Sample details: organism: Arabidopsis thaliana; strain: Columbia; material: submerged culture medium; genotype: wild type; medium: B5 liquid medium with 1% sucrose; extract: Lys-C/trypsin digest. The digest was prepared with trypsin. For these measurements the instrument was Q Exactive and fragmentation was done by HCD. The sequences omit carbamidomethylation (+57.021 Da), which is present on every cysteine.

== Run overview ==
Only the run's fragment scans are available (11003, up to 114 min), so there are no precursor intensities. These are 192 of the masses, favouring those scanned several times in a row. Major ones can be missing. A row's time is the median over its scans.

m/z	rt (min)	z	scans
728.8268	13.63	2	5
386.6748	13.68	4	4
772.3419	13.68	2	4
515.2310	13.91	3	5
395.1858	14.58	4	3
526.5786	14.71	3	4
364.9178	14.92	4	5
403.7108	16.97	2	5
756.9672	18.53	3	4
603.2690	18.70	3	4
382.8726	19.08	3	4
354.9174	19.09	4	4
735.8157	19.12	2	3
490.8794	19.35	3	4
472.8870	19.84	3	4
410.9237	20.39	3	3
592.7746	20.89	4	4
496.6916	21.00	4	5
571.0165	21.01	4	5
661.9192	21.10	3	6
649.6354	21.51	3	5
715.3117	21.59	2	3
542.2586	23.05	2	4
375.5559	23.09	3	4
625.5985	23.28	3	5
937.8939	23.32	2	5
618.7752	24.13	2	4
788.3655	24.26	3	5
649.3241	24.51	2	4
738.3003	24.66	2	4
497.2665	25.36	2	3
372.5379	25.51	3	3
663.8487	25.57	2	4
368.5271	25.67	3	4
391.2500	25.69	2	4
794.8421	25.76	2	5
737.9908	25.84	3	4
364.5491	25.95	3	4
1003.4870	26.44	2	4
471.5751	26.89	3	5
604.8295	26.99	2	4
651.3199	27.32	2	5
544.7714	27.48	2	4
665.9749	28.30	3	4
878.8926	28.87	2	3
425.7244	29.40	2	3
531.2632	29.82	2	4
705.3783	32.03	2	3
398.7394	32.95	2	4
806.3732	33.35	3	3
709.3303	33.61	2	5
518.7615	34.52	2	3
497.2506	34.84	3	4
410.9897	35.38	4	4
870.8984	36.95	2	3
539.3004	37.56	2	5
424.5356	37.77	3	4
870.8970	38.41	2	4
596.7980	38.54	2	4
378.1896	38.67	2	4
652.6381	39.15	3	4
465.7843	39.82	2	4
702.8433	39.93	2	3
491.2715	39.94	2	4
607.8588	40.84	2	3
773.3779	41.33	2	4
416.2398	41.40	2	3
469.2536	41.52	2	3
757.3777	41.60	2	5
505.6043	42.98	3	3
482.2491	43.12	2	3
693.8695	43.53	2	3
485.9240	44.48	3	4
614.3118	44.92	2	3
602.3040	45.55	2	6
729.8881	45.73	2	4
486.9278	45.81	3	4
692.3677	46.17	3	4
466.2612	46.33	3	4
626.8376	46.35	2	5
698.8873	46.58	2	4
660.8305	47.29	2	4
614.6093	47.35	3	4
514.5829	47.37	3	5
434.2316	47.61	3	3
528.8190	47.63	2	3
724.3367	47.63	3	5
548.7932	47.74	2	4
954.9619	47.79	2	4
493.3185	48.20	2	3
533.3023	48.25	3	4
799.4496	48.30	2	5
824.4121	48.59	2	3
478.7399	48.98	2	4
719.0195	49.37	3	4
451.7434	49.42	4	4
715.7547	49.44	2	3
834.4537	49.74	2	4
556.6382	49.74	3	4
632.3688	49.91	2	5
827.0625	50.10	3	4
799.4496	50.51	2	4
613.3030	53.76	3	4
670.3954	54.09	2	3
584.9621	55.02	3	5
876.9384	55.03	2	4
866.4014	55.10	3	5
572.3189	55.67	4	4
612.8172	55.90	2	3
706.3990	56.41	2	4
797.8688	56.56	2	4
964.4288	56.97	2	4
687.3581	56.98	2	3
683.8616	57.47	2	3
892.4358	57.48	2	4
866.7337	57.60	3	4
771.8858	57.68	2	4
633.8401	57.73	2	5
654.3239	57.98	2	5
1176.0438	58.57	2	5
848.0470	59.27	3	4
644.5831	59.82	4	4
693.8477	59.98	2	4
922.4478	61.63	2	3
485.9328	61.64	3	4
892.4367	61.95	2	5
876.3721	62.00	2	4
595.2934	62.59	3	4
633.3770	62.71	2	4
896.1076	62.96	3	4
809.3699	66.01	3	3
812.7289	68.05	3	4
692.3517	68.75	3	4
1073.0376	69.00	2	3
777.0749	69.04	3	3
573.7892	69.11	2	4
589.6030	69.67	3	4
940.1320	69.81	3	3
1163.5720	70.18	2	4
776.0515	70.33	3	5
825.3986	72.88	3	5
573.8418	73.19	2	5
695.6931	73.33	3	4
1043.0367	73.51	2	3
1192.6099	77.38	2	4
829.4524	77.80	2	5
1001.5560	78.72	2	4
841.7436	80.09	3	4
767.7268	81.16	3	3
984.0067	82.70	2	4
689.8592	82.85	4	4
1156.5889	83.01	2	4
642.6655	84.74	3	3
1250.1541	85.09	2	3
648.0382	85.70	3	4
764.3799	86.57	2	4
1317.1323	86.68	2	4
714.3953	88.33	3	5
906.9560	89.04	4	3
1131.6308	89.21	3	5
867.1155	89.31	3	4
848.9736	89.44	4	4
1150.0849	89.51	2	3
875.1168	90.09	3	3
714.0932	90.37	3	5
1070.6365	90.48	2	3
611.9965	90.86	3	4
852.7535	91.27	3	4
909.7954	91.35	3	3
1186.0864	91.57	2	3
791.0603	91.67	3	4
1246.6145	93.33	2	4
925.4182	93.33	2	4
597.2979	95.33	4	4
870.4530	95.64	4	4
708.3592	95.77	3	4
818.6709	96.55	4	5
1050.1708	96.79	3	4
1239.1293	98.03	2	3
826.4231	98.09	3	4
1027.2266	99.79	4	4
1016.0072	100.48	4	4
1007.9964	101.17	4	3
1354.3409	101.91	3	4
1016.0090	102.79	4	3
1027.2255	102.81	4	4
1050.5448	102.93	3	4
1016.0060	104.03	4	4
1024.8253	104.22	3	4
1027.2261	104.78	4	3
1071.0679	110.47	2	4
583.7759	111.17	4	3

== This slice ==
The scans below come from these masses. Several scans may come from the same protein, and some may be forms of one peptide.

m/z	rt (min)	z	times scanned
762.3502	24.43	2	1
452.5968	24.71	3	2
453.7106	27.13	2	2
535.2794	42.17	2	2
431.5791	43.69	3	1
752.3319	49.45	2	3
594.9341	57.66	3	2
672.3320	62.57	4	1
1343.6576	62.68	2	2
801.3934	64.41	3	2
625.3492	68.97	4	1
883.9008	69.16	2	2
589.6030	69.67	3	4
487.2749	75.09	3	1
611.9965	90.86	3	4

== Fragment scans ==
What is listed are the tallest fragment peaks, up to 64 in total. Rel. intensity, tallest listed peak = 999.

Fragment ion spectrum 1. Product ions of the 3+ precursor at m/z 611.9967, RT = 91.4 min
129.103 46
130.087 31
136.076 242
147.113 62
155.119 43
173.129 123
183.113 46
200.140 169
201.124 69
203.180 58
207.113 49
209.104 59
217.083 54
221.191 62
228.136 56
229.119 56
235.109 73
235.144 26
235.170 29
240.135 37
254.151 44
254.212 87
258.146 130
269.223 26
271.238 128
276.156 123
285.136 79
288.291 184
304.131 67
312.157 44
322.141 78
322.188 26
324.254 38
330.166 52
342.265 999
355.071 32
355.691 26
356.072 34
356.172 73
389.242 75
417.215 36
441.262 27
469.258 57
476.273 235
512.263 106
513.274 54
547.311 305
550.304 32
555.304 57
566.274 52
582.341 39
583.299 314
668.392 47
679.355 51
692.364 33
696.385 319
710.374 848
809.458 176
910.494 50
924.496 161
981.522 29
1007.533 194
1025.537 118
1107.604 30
Possible sequences: {"NLFHAILDTVYASLEK": 0.99}
Protein: Probable glucan endo-1,3-beta-glucosidase BG3 (BG3, F4J270, Arabidopsis thaliana)
Matched peaks:
129.103 46 y1-H2O
130.087 31 y1-NH3
136.076 242 immonium Y
147.113 62 y1
155.119 43 unassigned
173.129 123 internal TV-CO
183.113 46 internal TV-H2O
200.140 169 a2
201.124 69 internal TV
203.180 58 unassigned
207.113 49 internal YA-CO
209.104 59 internal HA
217.083 54 internal DT
221.191 62 unassigned
228.136 56 b2
229.119 56 internal LD
235.109 73 internal YA
235.144 26 unassigned
235.170 29 unassigned
240.135 37 unassigned
254.151 44 unassigned
254.212 87 unassigned
258.146 130 y2-H2O
269.223 26 unassigned
271.238 128 unassigned
276.156 123 y2
285.136 79 internal FH
288.291 184 unassigned
304.131 67 internal YAS-H2O
312.157 44 internal LDT-H2O
322.141 78 internal YAS
322.188 26 internal HAI
324.254 38 unassigned
330.166 52 internal LDT
342.265 999 unassigned
355.071 32 unassigned
355.691 26 y6^2
356.072 34 unassigned
356.172 73 internal FHA
389.242 75 y3
417.215 36 unassigned
441.262 27 unassigned
469.258 57 internal LFHA
476.273 235 y4
512.263 106 b4
513.274 54 b9^2
547.311 305 y5
550.304 32 unassigned
555.304 57 a5
566.274 52 b5-NH3
582.341 39 unassigned
583.299 314 b5
668.392 47 a6
679.355 51 b6-NH3
692.364 33 y6-H2O
696.385 319 b6
710.374 848 y6
809.458 176 unassigned
910.494 50 y8
924.496 161 b8
981.522 29 unassigned
1007.533 194 b9-H2O
1025.537 118 b9
1107.604 30 unassigned

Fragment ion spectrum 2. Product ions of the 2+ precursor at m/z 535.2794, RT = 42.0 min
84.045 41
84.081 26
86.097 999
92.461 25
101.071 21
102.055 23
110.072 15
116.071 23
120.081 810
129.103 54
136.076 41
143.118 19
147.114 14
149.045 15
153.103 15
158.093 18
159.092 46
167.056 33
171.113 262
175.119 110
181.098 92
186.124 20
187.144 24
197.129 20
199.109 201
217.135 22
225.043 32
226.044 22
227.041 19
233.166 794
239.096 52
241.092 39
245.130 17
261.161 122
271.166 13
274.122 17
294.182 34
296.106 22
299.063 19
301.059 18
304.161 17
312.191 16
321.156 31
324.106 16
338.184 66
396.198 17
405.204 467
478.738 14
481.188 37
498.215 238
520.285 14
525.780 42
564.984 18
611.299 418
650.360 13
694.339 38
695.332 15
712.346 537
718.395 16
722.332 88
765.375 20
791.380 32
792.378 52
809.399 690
Possible sequences: {"IFPTICYR": 0.99}
Protein: Defensin-like protein 196 (ATTI4, Q8RYE7, Arabidopsis thaliana)
Matched peaks:
84.045 41 unassigned
84.081 26 unassigned
86.097 999 immonium L/I
92.461 25 unassigned
101.071 21 unassigned
102.055 23 unassigned
110.072 15 unassigned
116.071 23 unassigned
120.081 810 immonium F
129.103 54 unassigned
136.076 41 immonium Y
143.118 19 unassigned
147.114 14 unassigned
149.045 15 unassigned
153.103 15 unassigned
158.093 18 y1-NH3
159.092 46 unassigned
167.056 33 unassigned
171.113 262 internal PT-CO
175.119 110 y1
181.098 92 internal PT-H2O
186.124 20 unassigned
187.144 24 unassigned
197.129 20 unassigned
199.109 201 internal PT
217.135 22 internal FP-CO
225.043 32 unassigned
226.044 22 unassigned
227.041 19 unassigned
233.166 794 a2
239.096 52 unassigned
241.092 39 unassigned
245.130 17 internal FP
261.161 122 b2
271.166 13 unassigned
274.122 17 internal IC
294.182 34 internal PTI-H2O
296.106 22 unassigned
299.063 19 unassigned
301.059 18 unassigned
304.161 17 unassigned
312.191 16 internal PTI
321.156 31 y2-NH3
324.106 16 unassigned
338.184 66 y2
396.198 17 y6-H2O^2
405.204 467 y6^2
478.738 14 y7^2
481.188 37 y3-NH3
498.215 238 y3
520.285 14 unassigned
525.780 42 unassigned
564.984 18 unassigned
611.299 418 y4
650.360 13 unassigned
694.339 38 y5-H2O
695.332 15 unassigned
712.346 537 y5
718.395 16 unassigned
722.332 88 unassigned
765.375 20 unassigned
791.380 32 unassigned
792.378 52 y6-NH3
809.399 690 y6

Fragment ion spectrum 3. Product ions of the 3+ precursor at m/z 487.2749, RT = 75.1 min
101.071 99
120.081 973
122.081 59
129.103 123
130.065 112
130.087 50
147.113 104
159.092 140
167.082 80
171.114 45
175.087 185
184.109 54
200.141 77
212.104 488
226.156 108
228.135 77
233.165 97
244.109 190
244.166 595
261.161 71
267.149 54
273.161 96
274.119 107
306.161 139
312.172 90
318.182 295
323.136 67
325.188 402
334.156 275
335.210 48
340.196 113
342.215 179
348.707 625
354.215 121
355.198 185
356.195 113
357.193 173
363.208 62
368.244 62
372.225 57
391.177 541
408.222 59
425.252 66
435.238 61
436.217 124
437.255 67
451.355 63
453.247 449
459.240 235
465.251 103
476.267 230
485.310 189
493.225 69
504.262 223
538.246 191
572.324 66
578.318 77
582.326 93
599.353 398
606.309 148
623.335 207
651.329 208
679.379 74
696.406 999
Possible sequences: {"FWGLFLPNLQPK": 0.99}
Protein: Probable glucan endo-1,3-beta-glucosidase BG3 (BG3, F4J270, Arabidopsis thaliana)
Matched peaks:
101.071 99 immonium Q
120.081 973 immonium F
122.081 59 unassigned
129.103 123 y1-H2O
130.065 112 unassigned
130.087 50 y1-NH3
147.113 104 y1
159.092 140 immonium W
167.082 80 unassigned
171.114 45 internal GL
175.087 185 unassigned
184.109 54 internal PN-CO
200.141 77 internal NL-CO
212.104 488 internal PN
226.156 108 y2-H2O
228.135 77 internal NL
233.165 97 internal LF-CO
244.109 190 internal WG
244.166 595 y2
261.161 71 internal LF
267.149 54 unassigned
273.161 96 unassigned
274.119 107 unassigned
306.161 139 a2
312.172 90 unassigned
318.182 295 internal GLF
323.136 67 unassigned
325.188 402 internal LPN
334.156 275 b2
335.210 48 unassigned
340.196 113 y6-NH3^2
342.215 179 unassigned
348.707 625 y6^2
354.215 121 y3-H2O
355.198 185 y3-NH3
356.195 113 internal NLQ
357.193 173 internal WGL
363.208 62 unassigned
368.244 62 unassigned
372.225 57 y3
391.177 541 b3
408.222 59 unassigned
425.252 66 unassigned
435.238 61 unassigned
436.217 124 unassigned
437.255 67 unassigned
451.355 63 unassigned
453.247 449 internal PNLQ
459.240 235 unassigned
465.251 103 unassigned
476.267 230 a4
485.310 189 y4
493.225 69 unassigned
504.262 223 b4
538.246 191 unassigned
572.324 66 unassigned
578.318 77 unassigned
582.326 93 y5-NH3
599.353 398 y5
606.309 148 unassigned
623.335 207 a5
651.329 208 b5
679.379 74 y6-NH3
696.406 999 y6

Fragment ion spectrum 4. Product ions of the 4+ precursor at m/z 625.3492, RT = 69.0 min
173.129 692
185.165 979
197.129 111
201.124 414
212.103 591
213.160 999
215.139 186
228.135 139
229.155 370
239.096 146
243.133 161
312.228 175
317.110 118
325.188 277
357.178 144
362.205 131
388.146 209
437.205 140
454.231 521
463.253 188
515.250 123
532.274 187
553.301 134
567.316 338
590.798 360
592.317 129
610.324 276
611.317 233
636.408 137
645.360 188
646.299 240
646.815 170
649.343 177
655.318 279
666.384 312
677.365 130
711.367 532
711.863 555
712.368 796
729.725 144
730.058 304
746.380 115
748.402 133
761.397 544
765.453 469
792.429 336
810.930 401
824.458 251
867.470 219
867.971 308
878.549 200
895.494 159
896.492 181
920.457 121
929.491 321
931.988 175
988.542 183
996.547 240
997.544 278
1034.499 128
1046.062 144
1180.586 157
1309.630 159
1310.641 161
Possible sequences: {"IVVPNLEIVVIEGGHHFIQQEK": 0.99}
Protein: soluble epoxide hydrolase (AT9943_LOCUS13297, A0A7G2ERS0, Arabidopsis thaliana)
Matched peaks:
173.129 692 unassigned
185.165 979 a2
197.129 111 internal VP
201.124 414 unassigned
212.103 591 internal PN
213.160 999 b2
215.139 186 internal LE-CO
228.135 139 internal NL
229.155 370 unassigned
239.096 146 unassigned
243.133 161 internal LE
312.228 175 b3
317.110 118 unassigned
325.188 277 internal PNL
357.178 144 internal NLE
362.205 131 unassigned
388.146 209 unassigned
437.205 140 unassigned
454.231 521 internal PNLE
463.253 188 unassigned
515.250 123 y4-NH3
532.274 187 y4
553.301 134 unassigned
567.316 338 internal PNLEI
590.798 360 y10^2
592.317 129 unassigned
610.324 276 unassigned
611.317 233 unassigned
636.408 137 b6
645.360 188 y5
646.299 240 unassigned
646.815 170 y11-NH3^2
649.343 177 unassigned
655.318 279 y11^2
666.384 312 internal PNLEIV
677.365 130 unassigned
711.367 532 unassigned
711.863 555 y12^2
712.368 796 y12^2 iso1
729.725 144 y19^3
730.058 304 y19^3 iso1
746.380 115 unassigned
748.402 133 unassigned
761.397 544 y13^2
765.453 469 b7
792.429 336 y6
810.930 401 y14^2
824.458 251 unassigned
867.470 219 y15^2
867.971 308 y15^2 iso1
878.549 200 unassigned
895.494 159 unassigned
896.492 181 unassigned
920.457 121 unassigned
929.491 321 y7
931.988 175 y16^2
988.542 183 y17^2
996.547 240 unassigned
997.544 278 unassigned
1034.499 128 unassigned
1046.062 144 unassigned
1180.586 157 y10
1309.630 159 y11
1310.641 161 y11 iso1

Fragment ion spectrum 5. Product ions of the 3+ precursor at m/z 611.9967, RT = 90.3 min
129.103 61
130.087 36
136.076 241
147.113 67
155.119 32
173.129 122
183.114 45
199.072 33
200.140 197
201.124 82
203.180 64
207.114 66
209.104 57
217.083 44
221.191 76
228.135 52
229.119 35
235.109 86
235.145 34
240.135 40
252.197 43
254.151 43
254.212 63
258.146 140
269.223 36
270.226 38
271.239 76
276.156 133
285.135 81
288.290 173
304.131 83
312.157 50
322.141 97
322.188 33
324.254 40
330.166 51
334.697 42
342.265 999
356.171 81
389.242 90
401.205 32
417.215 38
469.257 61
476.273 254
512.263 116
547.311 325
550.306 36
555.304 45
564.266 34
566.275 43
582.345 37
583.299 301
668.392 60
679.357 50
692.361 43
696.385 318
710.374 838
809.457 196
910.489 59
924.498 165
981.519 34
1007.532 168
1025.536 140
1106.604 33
Same precursor as scan 1. Recurring here: that scan's b9, y1, y2, y3, y4, y5, y6 and y8.
Possible sequences: {"NLFHAILDTVYASLEK": 0.99}
Protein: Probable glucan endo-1,3-beta-glucosidase BG3 (BG3, F4J270, Arabidopsis thaliana)
Matched peaks:
129.103 61 y1-H2O
130.087 36 y1-NH3
136.076 241 immonium Y
147.113 67 y1
155.119 32 unassigned
173.129 122 internal TV-CO
183.114 45 internal TV-H2O
199.072 33 internal DT-H2O
200.140 197 a2
201.124 82 internal TV
203.180 64 unassigned
207.114 66 internal YA-CO
209.104 57 internal HA
217.083 44 internal DT
221.191 76 unassigned
228.135 52 b2
229.119 35 internal LD
235.109 86 internal YA
235.145 34 unassigned
240.135 40 unassigned
252.197 43 unassigned
254.151 43 unassigned
254.212 63 unassigned
258.146 140 y2-H2O
269.223 36 unassigned
270.226 38 unassigned
271.239 76 unassigned
276.156 133 y2
285.135 81 internal FH
288.290 173 unassigned
304.131 83 internal YAS-H2O
312.157 50 internal LDT-H2O
322.141 97 internal YAS
322.188 33 internal HAI
324.254 40 unassigned
330.166 51 internal LDT
334.697 42 unassigned
342.265 999 unassigned
356.171 81 internal FHA
389.242 90 y3
401.205 32 internal ASLE
417.215 38 unassigned
469.257 61 internal LFHA
476.273 254 y4
512.263 116 b4
547.311 325 y5
550.306 36 unassigned
555.304 45 a5
564.266 34 unassigned
566.275 43 b5-NH3
582.345 37 unassigned
583.299 301 b5
668.392 60 a6
679.357 50 b6-NH3
692.361 43 y6-H2O
696.385 318 b6
710.374 838 y6
809.457 196 unassigned
910.489 59 y8
924.498 165 b8
981.519 34 unassigned
1007.532 168 b9-H2O
1025.536 140 b9
1106.604 33 b10-H2O

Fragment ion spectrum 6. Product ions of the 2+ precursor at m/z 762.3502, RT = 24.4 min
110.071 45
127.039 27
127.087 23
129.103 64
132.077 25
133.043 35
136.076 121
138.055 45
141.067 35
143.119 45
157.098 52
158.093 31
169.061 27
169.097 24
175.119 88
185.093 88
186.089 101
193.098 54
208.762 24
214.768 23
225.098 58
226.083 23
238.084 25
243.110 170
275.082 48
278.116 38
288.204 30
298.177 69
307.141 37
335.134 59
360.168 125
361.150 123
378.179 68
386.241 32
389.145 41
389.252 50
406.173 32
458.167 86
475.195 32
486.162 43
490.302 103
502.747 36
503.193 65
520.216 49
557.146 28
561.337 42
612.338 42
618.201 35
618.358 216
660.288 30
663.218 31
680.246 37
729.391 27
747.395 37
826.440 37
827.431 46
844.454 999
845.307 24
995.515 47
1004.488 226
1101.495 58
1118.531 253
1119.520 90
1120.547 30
Possible sequences: {"ANGYNCPEGATTLR": 0.99}
Protein: Pectin lyase-like superfamily protein (A0MEE3, Arabidopsis thaliana)
Matched peaks:
110.071 45 unassigned
127.039 27 unassigned
127.087 23 unassigned
129.103 64 unassigned
132.077 25 unassigned
133.043 35 immonium C(cam)
136.076 121 immonium Y
138.055 45 unassigned
141.067 35 unassigned
143.119 45 unassigned
157.098 52 unassigned
158.093 31 a2
169.061 27 b2-NH3
169.097 24 unassigned
175.119 88 y1
185.093 88 unassigned
186.089 101 b2
193.098 54 unassigned
208.762 24 unassigned
214.768 23 unassigned
225.098 58 b3-H2O
226.083 23 b3-NH3
238.084 25 unassigned
243.110 170 b3
275.082 48 internal NC
278.116 38 internal YN
288.204 30 y2
298.177 69 unassigned
307.141 37 unassigned
335.134 59 internal NGY
360.168 125 unassigned
361.150 123 unassigned
378.179 68 a4
386.241 32 unassigned
389.145 41 b4-NH3
389.252 50 y3
406.173 32 b4
458.167 86 unassigned
475.195 32 unassigned
486.162 43 unassigned
490.302 103 y4
502.747 36 y9^2
503.193 65 b5-NH3
520.216 49 b5
557.146 28 unassigned
561.337 42 y5
612.338 42 unassigned
618.201 35 unassigned
618.358 216 y6
660.288 30 unassigned
663.218 31 b6-NH3
680.246 37 b6
729.391 27 y7-H2O
747.395 37 y7
826.440 37 y8-H2O
827.431 46 y8-NH3
844.454 999 y8
845.307 24 unassigned
995.515 47 unassigned
1004.488 226 y9
1101.495 58 y10-NH3
1118.531 253 y10
1119.520 90 unassigned
1120.547 30 unassigned

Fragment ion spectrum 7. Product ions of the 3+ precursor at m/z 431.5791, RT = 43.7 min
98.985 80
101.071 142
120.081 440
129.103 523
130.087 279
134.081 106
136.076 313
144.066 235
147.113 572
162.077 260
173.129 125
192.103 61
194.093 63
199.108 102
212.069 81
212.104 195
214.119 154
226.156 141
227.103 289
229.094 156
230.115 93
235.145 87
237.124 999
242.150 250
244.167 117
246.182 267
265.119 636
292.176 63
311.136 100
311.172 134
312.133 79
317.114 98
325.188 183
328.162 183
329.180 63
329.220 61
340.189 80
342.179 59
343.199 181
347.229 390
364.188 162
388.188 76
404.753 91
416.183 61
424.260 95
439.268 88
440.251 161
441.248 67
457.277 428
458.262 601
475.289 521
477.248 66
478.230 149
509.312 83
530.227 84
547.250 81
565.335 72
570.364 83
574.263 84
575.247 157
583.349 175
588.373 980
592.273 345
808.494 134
Possible sequences: {"TYVNNLIQTVK": 0.99}
Protein: Probable glucan endo-1,3-beta-glucosidase BG3 (BG3, F4J270, Arabidopsis thaliana)
Matched peaks:
98.985 80 unassigned
101.071 142 immonium Q
120.081 440 unassigned
129.103 523 y1-H2O
130.087 279 y1-NH3
134.081 106 unassigned
136.076 313 immonium Y
144.066 235 unassigned
147.113 572 y1
162.077 260 unassigned
173.129 125 unassigned
192.103 61 unassigned
194.093 63 unassigned
199.108 102 unassigned
212.069 81 unassigned
212.104 195 internal QT-H2O
214.119 154 internal VN
226.156 141 unassigned
227.103 289 unassigned
229.094 156 internal NN
230.115 93 internal QT
235.145 87 unassigned
237.124 999 a2
242.150 250 internal IQ
244.167 117 unassigned
246.182 267 y2
265.119 636 b2
292.176 63 unassigned
311.136 100 unassigned
311.172 134 internal QTV-H2O
312.133 79 unassigned
317.114 98 unassigned
325.188 183 internal IQT-H2O
328.162 183 internal VNN
329.180 63 internal QTV
329.220 61 y3-H2O
340.189 80 unassigned
342.179 59 internal NNL
343.199 181 internal IQT
347.229 390 y3
364.188 162 b3
388.188 76 unassigned
404.753 91 unassigned
416.183 61 unassigned
424.260 95 unassigned
439.268 88 unassigned
440.251 161 unassigned
441.248 67 internal VNNL
457.277 428 y4-H2O
458.262 601 y4-NH3
475.289 521 y4
477.248 66 unassigned
478.230 149 b4
509.312 83 unassigned
530.227 84 unassigned
547.250 81 unassigned
565.335 72 unassigned
570.364 83 y5-H2O
574.263 84 b5-H2O
575.247 157 b5-NH3
583.349 175 unassigned
588.373 980 y5
592.273 345 b5
808.494 134 unassigned

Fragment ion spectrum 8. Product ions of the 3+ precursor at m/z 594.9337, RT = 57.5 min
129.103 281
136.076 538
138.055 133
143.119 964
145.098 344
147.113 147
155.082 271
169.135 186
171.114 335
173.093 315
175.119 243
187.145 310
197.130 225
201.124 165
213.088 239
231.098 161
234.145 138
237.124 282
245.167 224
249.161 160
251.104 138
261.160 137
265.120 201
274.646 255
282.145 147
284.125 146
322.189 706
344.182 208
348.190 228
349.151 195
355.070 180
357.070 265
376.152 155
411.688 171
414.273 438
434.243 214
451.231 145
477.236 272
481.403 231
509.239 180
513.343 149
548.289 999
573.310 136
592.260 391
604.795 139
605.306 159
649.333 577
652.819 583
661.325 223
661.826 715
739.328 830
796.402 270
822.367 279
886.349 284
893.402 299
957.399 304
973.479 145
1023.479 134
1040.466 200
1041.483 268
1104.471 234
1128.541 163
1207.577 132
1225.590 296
Possible sequences: {"ATETYIFAM(+15.99)FDENSK": 0.99}
Protein: Probable glucan endo-1,3-beta-glucosidase BG3 (BG3, F4J270, Arabidopsis thaliana)
Matched peaks:
129.103 281 y1-H2O
136.076 538 immonium Y
138.055 133 unassigned
143.119 964 unassigned
145.098 344 a2
147.113 147 y1
155.082 271 b2-H2O
169.135 186 unassigned
171.114 335 unassigned
173.093 315 b2
175.119 243 unassigned
187.145 310 unassigned
197.130 225 unassigned
201.124 165 unassigned
213.088 239 unassigned
231.098 161 unassigned
234.145 138 y2
237.124 282 unassigned
245.167 224 unassigned
249.161 160 unassigned
251.104 138 unassigned
261.160 137 unassigned
265.120 201 unassigned
274.646 255 unassigned
282.145 147 unassigned
284.125 146 b3-H2O
322.189 706 unassigned
344.182 208 unassigned
348.190 228 y3
349.151 195 unassigned
355.070 180 unassigned
357.070 265 unassigned
376.152 155 unassigned
411.688 171 unassigned
414.273 438 unassigned
434.243 214 unassigned
451.231 145 unassigned
477.236 272 y4
481.403 231 unassigned
509.239 180 unassigned
513.343 149 unassigned
548.289 999 unassigned
573.310 136 unassigned
592.260 391 y5
604.795 139 unassigned
605.306 159 unassigned
649.333 577 unassigned
652.819 583 unassigned
661.325 223 b6-H2O
661.826 715 unassigned
739.328 830 y6
796.402 270 unassigned
822.367 279 y7-CH4SO
886.349 284 unassigned
893.402 299 y8-CH4SO
957.399 304 y8
973.479 145 unassigned
1023.479 134 unassigned
1040.466 200 y9-CH4SO
1041.483 268 unassigned
1104.471 234 y9
1128.541 163 unassigned
1207.577 132 unassigned
1225.590 296 unassigned
Likely also present: GISGFPPSSGTFTPEFR, 3+, precursor 595.29. Ions: b2 171.114, y1 175.119, y2 322.189, y3 451.231, y5 649.333, y6 796.402, y10 1128.541, y11 1225.590

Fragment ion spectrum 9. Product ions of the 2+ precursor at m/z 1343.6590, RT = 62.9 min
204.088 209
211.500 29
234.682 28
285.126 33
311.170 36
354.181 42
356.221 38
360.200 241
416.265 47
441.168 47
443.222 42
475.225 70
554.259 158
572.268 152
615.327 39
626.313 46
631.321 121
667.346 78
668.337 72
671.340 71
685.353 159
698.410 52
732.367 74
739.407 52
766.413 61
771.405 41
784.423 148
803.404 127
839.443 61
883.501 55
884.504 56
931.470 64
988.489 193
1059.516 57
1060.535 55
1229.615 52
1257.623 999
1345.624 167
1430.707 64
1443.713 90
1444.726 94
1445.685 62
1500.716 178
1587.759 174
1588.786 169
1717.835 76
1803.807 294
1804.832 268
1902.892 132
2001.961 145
Possible sequences: {"AGGGSLEIVVSESGWPTAGGAATGVDNAR": 0.99}
Protein: Probable glucan endo-1,3-beta-glucosidase BG3 (BG3, F4J270, Arabidopsis thaliana)
Matched peaks:
204.088 209 unassigned
211.500 29 unassigned
234.682 28 unassigned
285.126 33 unassigned
311.170 36 unassigned
354.181 42 unassigned
356.221 38 internal LEI
360.200 241 y3
416.265 47 unassigned
441.168 47 unassigned
443.222 42 b6
475.225 70 y4
554.259 158 b7-H2O
572.268 152 b7
615.327 39 unassigned
626.313 46 unassigned
631.321 121 y6
667.346 78 b8-H2O
668.337 72 unassigned
671.340 71 unassigned
685.353 159 b8
698.410 52 unassigned
732.367 74 y7
739.407 52 unassigned
766.413 61 b9-H2O
771.405 41 unassigned
784.423 148 b9
803.404 127 y8
839.443 61 unassigned
883.501 55 b10
884.504 56 b10 iso1
931.470 64 y10
988.489 193 y11
1059.516 57 y12
1060.535 55 unassigned
1229.615 52 unassigned
1257.623 999 y14
1345.624 167 unassigned
1430.707 64 unassigned
1443.713 90 y15
1444.726 94 y15 iso1
1445.685 62 unassigned
1500.716 178 y16
1587.759 174 y17
1588.786 169 unassigned
1717.835 76 unassigned
1803.807 294 y19
1804.832 268 unassigned
1902.892 132 y20
2001.961 145 y21

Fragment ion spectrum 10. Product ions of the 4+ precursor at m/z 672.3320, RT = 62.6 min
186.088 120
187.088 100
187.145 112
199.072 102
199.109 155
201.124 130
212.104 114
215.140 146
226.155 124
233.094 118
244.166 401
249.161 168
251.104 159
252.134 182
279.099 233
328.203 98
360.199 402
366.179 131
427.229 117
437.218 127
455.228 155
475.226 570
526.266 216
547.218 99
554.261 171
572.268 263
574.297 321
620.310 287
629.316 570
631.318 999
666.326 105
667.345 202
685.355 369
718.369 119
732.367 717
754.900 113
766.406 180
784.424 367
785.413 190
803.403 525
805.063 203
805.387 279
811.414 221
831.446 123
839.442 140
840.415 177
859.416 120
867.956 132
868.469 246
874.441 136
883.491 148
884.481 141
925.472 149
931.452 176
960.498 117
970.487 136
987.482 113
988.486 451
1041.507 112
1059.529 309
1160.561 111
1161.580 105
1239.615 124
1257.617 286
The same neutral mass as scan 9, at another charge and at about the same time. Shared peaks include scan 9's y4, y6, y7, y8, y10, y11, y12 and y14.
Possible sequences: {"AGGGSLEIVVSESGWPTAGGAATGVDNAR": 0.99}
Protein: Probable glucan endo-1,3-beta-glucosidase BG3 (BG3, F4J270, Arabidopsis thaliana)
Matched peaks:
186.088 120 b3
187.088 100 unassigned
187.145 112 unassigned
199.072 102 unassigned
199.109 155 internal PT
201.124 130 internal SL
212.104 114 unassigned
215.140 146 unassigned
226.155 124 unassigned
233.094 118 unassigned
244.166 401 unassigned
249.161 168 unassigned
251.104 159 unassigned
252.134 182 unassigned
279.099 233 unassigned
328.203 98 unassigned
360.199 402 y3
366.179 131 unassigned
427.229 117 unassigned
437.218 127 unassigned
455.228 155 internal PTAGGA
475.226 570 y4
526.266 216 unassigned
547.218 99 unassigned
554.261 171 b7-H2O
572.268 263 b7
574.297 321 y5
620.310 287 y14-H2O^2
629.316 570 y14^2
631.318 999 y6
666.326 105 unassigned
667.345 202 b8-H2O
685.355 369 b8
718.369 119 unassigned
732.367 717 y7
754.900 113 unassigned
766.406 180 b9-H2O
784.424 367 b9
785.413 190 unassigned
803.403 525 y8
805.063 203 unassigned
805.387 279 unassigned
811.414 221 unassigned
831.446 123 unassigned
839.442 140 unassigned
840.415 177 unassigned
859.416 120 unassigned
867.956 132 unassigned
868.469 246 unassigned
874.441 136 y9
883.491 148 b10
884.481 141 unassigned
925.472 149 unassigned
931.452 176 y10
960.498 117 unassigned
970.487 136 unassigned
987.482 113 unassigned
988.486 451 y11
1041.507 112 y12-H2O
1059.529 309 y12
1160.561 111 y13
1161.580 105 unassigned
1239.615 124 y14-H2O
1257.617 286 y14

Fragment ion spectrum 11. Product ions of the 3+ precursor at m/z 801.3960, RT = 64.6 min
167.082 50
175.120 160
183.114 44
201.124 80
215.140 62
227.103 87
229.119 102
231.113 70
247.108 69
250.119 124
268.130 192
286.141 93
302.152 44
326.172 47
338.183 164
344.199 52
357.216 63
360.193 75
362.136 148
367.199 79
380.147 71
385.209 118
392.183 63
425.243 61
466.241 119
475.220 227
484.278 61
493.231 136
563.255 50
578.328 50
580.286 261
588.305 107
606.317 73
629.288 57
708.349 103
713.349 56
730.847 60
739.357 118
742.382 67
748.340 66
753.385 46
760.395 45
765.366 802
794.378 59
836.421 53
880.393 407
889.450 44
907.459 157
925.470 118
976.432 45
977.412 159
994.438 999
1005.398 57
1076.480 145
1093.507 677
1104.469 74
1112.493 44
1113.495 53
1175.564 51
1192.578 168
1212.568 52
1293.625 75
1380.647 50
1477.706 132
Possible sequences: {"LDYTLFTAPSTVVNDGQNQYR": 0.99}
Protein: Probable glucan endo-1,3-beta-glucosidase BG3 (BG3, F4J270, Arabidopsis thaliana)
Matched peaks:
167.082 50 unassigned
175.120 160 y1
183.114 44 unassigned
201.124 80 a2
215.140 62 internal TL
227.103 87 unassigned
229.119 102 b2
231.113 70 unassigned
247.108 69 unassigned
250.119 124 unassigned
268.130 192 internal PST-H2O
286.141 93 internal PST
302.152 44 unassigned
326.172 47 unassigned
338.183 164 y2
344.199 52 unassigned
357.216 63 unassigned
360.193 75 unassigned
362.136 148 internal DYT-H2O
367.199 79 unassigned
380.147 71 internal DYT
385.209 118 internal PSTV
392.183 63 b3
425.243 61 unassigned
466.241 119 y3
475.220 227 b4-H2O
484.278 61 internal PSTVV
493.231 136 b4
563.255 50 y4-NH3
578.328 50 unassigned
580.286 261 y4
588.305 107 b5-H2O
606.317 73 b5
629.288 57 unassigned
708.349 103 y5
713.349 56 unassigned
730.847 60 y13-NH3^2
739.357 118 y13^2
742.382 67 unassigned
748.340 66 y6-NH3
753.385 46 b6
760.395 45 unassigned
765.366 802 y6
794.378 59 unassigned
836.421 53 b7-H2O
880.393 407 y7
889.450 44 unassigned
907.459 157 b8-H2O
925.470 118 b8
976.432 45 y8-H2O
977.412 159 y8-NH3
994.438 999 y8
1005.398 57 unassigned
1076.480 145 y9-NH3
1093.507 677 y9
1104.469 74 unassigned
1112.493 44 unassigned
1113.495 53 unassigned
1175.564 51 unassigned
1192.578 168 y10
1212.568 52 unassigned
1293.625 75 y11
1380.647 50 y12
1477.706 132 y13

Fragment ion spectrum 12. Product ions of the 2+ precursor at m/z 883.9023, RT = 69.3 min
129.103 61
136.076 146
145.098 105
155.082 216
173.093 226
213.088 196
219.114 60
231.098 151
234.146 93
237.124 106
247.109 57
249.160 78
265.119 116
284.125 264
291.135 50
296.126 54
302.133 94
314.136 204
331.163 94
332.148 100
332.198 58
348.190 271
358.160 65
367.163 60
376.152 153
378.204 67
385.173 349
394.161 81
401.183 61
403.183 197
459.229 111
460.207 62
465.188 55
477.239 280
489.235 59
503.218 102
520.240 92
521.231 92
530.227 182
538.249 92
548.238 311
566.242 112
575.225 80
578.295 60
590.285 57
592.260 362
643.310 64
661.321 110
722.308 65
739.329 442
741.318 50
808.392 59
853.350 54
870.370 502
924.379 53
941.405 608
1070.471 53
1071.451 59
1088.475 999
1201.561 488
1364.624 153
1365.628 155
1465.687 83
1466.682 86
Relative to scan 8, the neutral mass is about 15.99 Da lighter. Shared peaks include scan 8's b2, y2, y3, y4, y5 and y6. Shifted by that mass: scan 8's y8 to 941.405, y9 to 1088.475.
Possible sequences: {"ATETYIFAMFDENSK": 0.99}
Protein: Probable glucan endo-1,3-beta-glucosidase BG3 (BG3, F4J270, Arabidopsis thaliana)
Matched peaks:
129.103 61 y1-H2O
136.076 146 immonium Y
145.098 105 a2
155.082 216 b2-H2O
173.093 226 b2
213.088 196 internal TE-H2O
219.114 60 internal FA
231.098 151 internal TE
234.146 93 y2
237.124 106 internal TY-CO
247.109 57 internal TY-H2O
249.160 78 unassigned
265.119 116 internal TY
284.125 264 b3-H2O
291.135 50 unassigned
296.126 54 unassigned
302.133 94 b3
314.136 204 internal TET-H2O
331.163 94 y3-NH3
332.148 100 internal TET
332.198 58 internal IFA
348.190 271 y3
358.160 65 unassigned
367.163 60 unassigned
376.152 153 internal ETY-H2O
378.204 67 internal TYI
385.173 349 b4-H2O
394.161 81 internal ETY
401.183 61 unassigned
403.183 197 b4
459.229 111 unassigned
460.207 62 y4-NH3
465.188 55 unassigned
477.239 280 y4
489.235 59 unassigned
503.218 102 unassigned
520.240 92 unassigned
521.231 92 unassigned
530.227 182 unassigned
538.249 92 a5
548.238 311 b5-H2O
566.242 112 b5
575.225 80 y5-NH3
578.295 60 unassigned
590.285 57 unassigned
592.260 362 y5
643.310 64 unassigned
661.321 110 b6-H2O
722.308 65 y6-NH3
739.329 442 y6
741.318 50 unassigned
808.392 59 b7-H2O
853.350 54 y7-NH3
870.370 502 y7
924.379 53 y8-NH3
941.405 608 y8
1070.471 53 y9-H2O
1071.451 59 y9-NH3
1088.475 999 y9
1201.561 488 y10
1364.624 153 y11
1365.628 155 y11 iso1
1465.687 83 y12
1466.682 86 y12 iso1

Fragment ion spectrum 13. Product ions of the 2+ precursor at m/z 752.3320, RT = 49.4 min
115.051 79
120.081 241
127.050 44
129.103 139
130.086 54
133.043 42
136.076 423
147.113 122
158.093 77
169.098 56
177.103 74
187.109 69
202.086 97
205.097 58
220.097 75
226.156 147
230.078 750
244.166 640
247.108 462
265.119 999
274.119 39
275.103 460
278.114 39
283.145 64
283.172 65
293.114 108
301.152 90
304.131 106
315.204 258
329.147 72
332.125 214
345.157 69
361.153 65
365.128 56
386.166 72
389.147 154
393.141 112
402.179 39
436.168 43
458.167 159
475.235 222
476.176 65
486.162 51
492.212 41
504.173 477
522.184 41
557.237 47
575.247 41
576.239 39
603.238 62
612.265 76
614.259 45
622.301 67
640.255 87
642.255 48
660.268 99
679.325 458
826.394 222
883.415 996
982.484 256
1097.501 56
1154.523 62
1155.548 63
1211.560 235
Possible sequences: {"EYGGDVGFGFCAPK": 0.99}
Protein: Defensin-like protein 196 (ATTI4, Q8RYE7, Arabidopsis thaliana)
Matched peaks:
115.051 79 internal GG
120.081 241 immonium F
127.050 44 unassigned
129.103 139 y1-H2O
130.086 54 y1-NH3
133.043 42 immonium C(cam)
136.076 423 immonium Y
147.113 122 y1
158.093 77 unassigned
169.098 56 internal AP
177.103 74 internal GF-CO
187.109 69 unassigned
202.086 97 unassigned
205.097 58 internal GF
220.097 75 unassigned
226.156 147 y2-H2O
230.078 750 internal GGD
244.166 640 y2
247.108 462 unassigned
265.119 999 a2
274.119 39 unassigned
275.103 460 b2-H2O
278.114 39 internal YGG
283.145 64 unassigned
283.172 65 unassigned
293.114 108 b2
301.152 90 unassigned
304.131 106 unassigned
315.204 258 y3
329.147 72 internal GGDV
332.125 214 b3-H2O
345.157 69 unassigned
361.153 65 unassigned
365.128 56 internal GFC
386.166 72 unassigned
389.147 154 b4-H2O
393.141 112 internal YGGD
402.179 39 unassigned
436.168 43 internal GFCA
458.167 159 unassigned
475.235 222 y4
476.176 65 unassigned
486.162 51 unassigned
492.212 41 unassigned
504.173 477 b5-H2O
522.184 41 b5
557.237 47 unassigned
575.247 41 unassigned
576.239 39 unassigned
603.238 62 b6-H2O
612.265 76 unassigned
614.259 45 unassigned
622.301 67 y5
640.255 87 unassigned
642.255 48 unassigned
660.268 99 b7-H2O
679.325 458 y6
826.394 222 y7
883.415 996 y8
982.484 256 y9
1097.501 56 unassigned
1154.523 62 y11
1155.548 63 unassigned
1211.560 235 y12

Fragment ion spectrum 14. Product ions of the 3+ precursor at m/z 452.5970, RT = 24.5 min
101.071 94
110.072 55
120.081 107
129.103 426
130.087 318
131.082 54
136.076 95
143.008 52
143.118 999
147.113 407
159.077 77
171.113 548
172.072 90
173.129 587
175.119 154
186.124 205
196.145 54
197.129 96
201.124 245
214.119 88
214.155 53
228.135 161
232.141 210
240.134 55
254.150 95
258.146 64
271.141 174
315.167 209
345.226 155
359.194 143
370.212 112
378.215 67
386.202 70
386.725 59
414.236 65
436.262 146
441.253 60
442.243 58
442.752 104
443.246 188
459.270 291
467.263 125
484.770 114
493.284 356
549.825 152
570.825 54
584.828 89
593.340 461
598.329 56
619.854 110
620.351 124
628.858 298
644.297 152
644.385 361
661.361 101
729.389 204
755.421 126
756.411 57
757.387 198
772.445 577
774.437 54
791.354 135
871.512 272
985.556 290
Possible sequences: {"KEKPTWKSVPR": 0.50, "VSALEVQLRNAR": 0.20}
More than one peptide fits the precursor and some of the fragments.
Protein: NAC transcription factor (NAC2, B3VK71, Nicotiana tabacum), if the peptide is right
Matched peaks (first sequence):
101.071 94 unassigned
110.072 55 unassigned
120.081 107 unassigned
129.103 426 unassigned
130.087 318 unassigned
131.082 54 unassigned
136.076 95 unassigned
143.008 52 unassigned
143.118 999 unassigned
147.113 407 unassigned
159.077 77 unassigned
171.113 548 unassigned
172.072 90 unassigned
173.129 587 unassigned
175.119 154 y1
186.124 205 y3^2
196.145 54 unassigned
197.129 96 unassigned
201.124 245 unassigned
214.119 88 unassigned
214.155 53 unassigned
228.135 161 unassigned
232.141 210 unassigned
240.134 55 b2-H2O
254.150 95 unassigned
258.146 64 b2
271.141 174 unassigned
315.167 209 unassigned
345.226 155 unassigned
359.194 143 unassigned
370.212 112 unassigned
378.215 67 y6-NH3^2
386.202 70 unassigned
386.725 59 y6^2
414.236 65 unassigned
436.262 146 unassigned
441.253 60 y4-NH3
442.243 58 unassigned
442.752 104 unassigned
443.246 188 unassigned
459.270 291 unassigned
467.263 125 unassigned
484.770 114 b8-NH3^2
493.284 356 b8^2
549.825 152 y9^2
570.825 54 unassigned
584.828 89 unassigned
593.340 461 unassigned
598.329 56 unassigned
619.854 110 unassigned
620.351 124 unassigned
628.858 298 unassigned
644.297 152 unassigned
644.385 361 unassigned
661.361 101 unassigned
729.389 204 unassigned
755.421 126 y6-NH3
756.411 57 unassigned
757.387 198 unassigned
772.445 577 y6
774.437 54 unassigned
791.354 135 unassigned
871.512 272 unassigned
985.556 290 b8

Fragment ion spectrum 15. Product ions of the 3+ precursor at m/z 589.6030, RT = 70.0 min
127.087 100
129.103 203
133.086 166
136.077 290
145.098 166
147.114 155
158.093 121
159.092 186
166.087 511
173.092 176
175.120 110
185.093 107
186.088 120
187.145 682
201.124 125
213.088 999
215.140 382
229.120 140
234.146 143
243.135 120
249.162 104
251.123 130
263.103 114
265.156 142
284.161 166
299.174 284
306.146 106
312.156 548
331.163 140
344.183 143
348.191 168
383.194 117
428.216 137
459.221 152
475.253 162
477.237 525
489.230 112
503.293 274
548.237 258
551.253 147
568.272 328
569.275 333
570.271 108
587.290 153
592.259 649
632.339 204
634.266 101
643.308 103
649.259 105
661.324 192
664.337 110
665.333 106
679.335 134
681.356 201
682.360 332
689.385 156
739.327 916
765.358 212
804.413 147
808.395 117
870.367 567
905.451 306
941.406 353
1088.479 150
The same neutral mass as scan 12, in a different charge state. Shared peaks include scan 12's y2, y3, y4, y5, y6, y7, y8 and y9.
Possible sequences: {"ATETYIFAMFDENSK": 0.99}
Protein: Probable glucan endo-1,3-beta-glucosidase BG3 (BG3, F4J270, Arabidopsis thaliana)
Matched peaks:
127.087 100 unassigned
129.103 203 y1-H2O
133.086 166 unassigned
136.077 290 immonium Y
145.098 166 a2
147.114 155 y1
158.093 121 unassigned
159.092 186 unassigned
166.087 511 y3-NH3^2
173.092 176 b2
175.120 110 unassigned
185.093 107 unassigned
186.088 120 unassigned
187.145 682 unassigned
201.124 125 unassigned
213.088 999 unassigned
215.140 382 unassigned
229.120 140 unassigned
234.146 143 y2
243.135 120 unassigned
249.162 104 unassigned
251.123 130 unassigned
263.103 114 unassigned
265.156 142 unassigned
284.161 166 unassigned
299.174 284 unassigned
306.146 106 unassigned
312.156 548 unassigned
331.163 140 y3-NH3
344.183 143 unassigned
348.191 168 y3
383.194 117 unassigned
428.216 137 unassigned
459.221 152 y4-H2O
475.253 162 unassigned
477.237 525 y4
489.230 112 y12^3
503.293 274 unassigned
548.237 258 b5-H2O
551.253 147 unassigned
568.272 328 unassigned
569.275 333 unassigned
570.271 108 unassigned
587.290 153 unassigned
592.259 649 y5
632.339 204 unassigned
634.266 101 unassigned
643.308 103 unassigned
649.259 105 unassigned
661.324 192 b6-H2O
664.337 110 unassigned
665.333 106 unassigned
679.335 134 b6
681.356 201 unassigned
682.360 332 unassigned
689.385 156 unassigned
739.327 916 y6
765.358 212 unassigned
804.413 147 unassigned
808.395 117 b7-H2O
870.367 567 y7
905.451 306 unassigned
941.406 353 y8
1088.479 150 y9

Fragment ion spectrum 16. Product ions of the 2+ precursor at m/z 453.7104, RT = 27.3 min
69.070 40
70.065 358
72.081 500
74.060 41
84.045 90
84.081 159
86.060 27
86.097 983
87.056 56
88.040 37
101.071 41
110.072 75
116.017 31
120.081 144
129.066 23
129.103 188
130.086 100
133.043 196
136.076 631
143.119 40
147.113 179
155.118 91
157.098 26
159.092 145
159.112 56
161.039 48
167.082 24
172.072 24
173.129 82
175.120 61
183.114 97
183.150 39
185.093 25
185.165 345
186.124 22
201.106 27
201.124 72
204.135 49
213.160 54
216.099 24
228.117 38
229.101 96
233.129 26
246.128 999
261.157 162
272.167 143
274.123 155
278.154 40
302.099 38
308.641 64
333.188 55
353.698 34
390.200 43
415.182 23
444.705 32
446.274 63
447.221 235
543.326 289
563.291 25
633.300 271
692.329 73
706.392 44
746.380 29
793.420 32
Possible sequences: {"CLWGEGGK": 0.99}
Protein: Defensin-like protein 196 (ATTI4, Q8RYE7, Arabidopsis thaliana)
Matched peaks:
69.070 40 unassigned
70.065 358 unassigned
72.081 500 unassigned
74.060 41 unassigned
84.045 90 immonium E-H2O
84.081 159 immonium K-NH3
86.060 27 unassigned
86.097 983 immonium L/I
87.056 56 unassigned
88.040 37 unassigned
101.071 41 unassigned
110.072 75 unassigned
116.017 31 unassigned
120.081 144 unassigned
129.066 23 unassigned
129.103 188 y1-H2O
130.086 100 y1-NH3
133.043 196 a1
136.076 631 unassigned
143.119 40 unassigned
147.113 179 y1
155.118 91 unassigned
157.098 26 unassigned
159.092 145 immonium W
159.112 56 unassigned
161.039 48 unassigned
167.082 24 unassigned
172.072 24 unassigned
173.129 82 unassigned
175.120 61 unassigned
183.114 97 unassigned
183.150 39 unassigned
185.093 25 unassigned
185.165 345 unassigned
186.124 22 y2-H2O
201.106 27 unassigned
201.124 72 unassigned
204.135 49 y2
213.160 54 unassigned
216.099 24 unassigned
228.117 38 unassigned
229.101 96 unassigned
233.129 26 unassigned
246.128 999 a2
261.157 162 y3
272.167 143 unassigned
274.123 155 b2
278.154 40 unassigned
302.099 38 unassigned
308.641 64 y6-NH3^2
333.188 55 unassigned
353.698 34 unassigned
390.200 43 y4
415.182 23 unassigned
444.705 32 precursor-H2O^2
446.274 63 unassigned
447.221 235 y5
543.326 289 unassigned
563.291 25 unassigned
633.300 271 y6
692.329 73 unassigned
706.392 44 unassigned
746.380 29 y7
793.420 32 unassigned

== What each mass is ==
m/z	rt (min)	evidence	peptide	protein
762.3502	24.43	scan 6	ANGYNCPEGATTLR	Pectin lyase-like superfamily protein (A0MEE3)
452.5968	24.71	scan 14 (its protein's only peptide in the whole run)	KEKPTWKSVPR (only a guess)	NAC2, if the peptide is right (rests on one peptide)
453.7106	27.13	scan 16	CLWGEGGK	ATTI4
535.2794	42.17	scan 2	IFPTICYR	ATTI4
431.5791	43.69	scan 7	TYVNNLIQTVK	BG3
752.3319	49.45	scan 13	EYGGDVGFGFCAPK	ATTI4
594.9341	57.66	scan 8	ATETYIFAM(+15.99)FDENSK	BG3
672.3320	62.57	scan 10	AGGGSLEIVVSESGWPTAGGAATGVDNAR	BG3
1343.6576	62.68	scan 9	AGGGSLEIVVSESGWPTAGGAATGVDNAR	BG3
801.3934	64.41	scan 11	LDYTLFTAPSTVVNDGQNQYR	BG3
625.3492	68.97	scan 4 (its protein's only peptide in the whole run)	IVVPNLEIVVIEGGHHFIQQEK	soluble epoxide hydrolase (A0A7G2ERS0) (rests on one peptide)
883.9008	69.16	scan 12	ATETYIFAMFDENSK	BG3
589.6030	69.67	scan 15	ATETYIFAMFDENSK	BG3
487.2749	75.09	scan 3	FWGLFLPNLQPK	BG3
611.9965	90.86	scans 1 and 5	NLFHAILDTVYASLEK	BG3

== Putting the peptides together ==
- Scans 1, 3, 5, 7, 8, 9, 10, 11, 12 and 15: 6 peptides of Probable glucan endo-1,3-beta-glucosidase BG3 (BG3, F4J270, Arabidopsis thaliana). These scans cover residues 216-292, 302-316 and 324-335 of its 341 residues.
- Scans 2, 13 and 16: 3 peptides of Defensin-like protein 196 (ATTI4, Q8RYE7, Arabidopsis thaliana). These scans cover residues 36-57 and 70-77 of its 97 residues.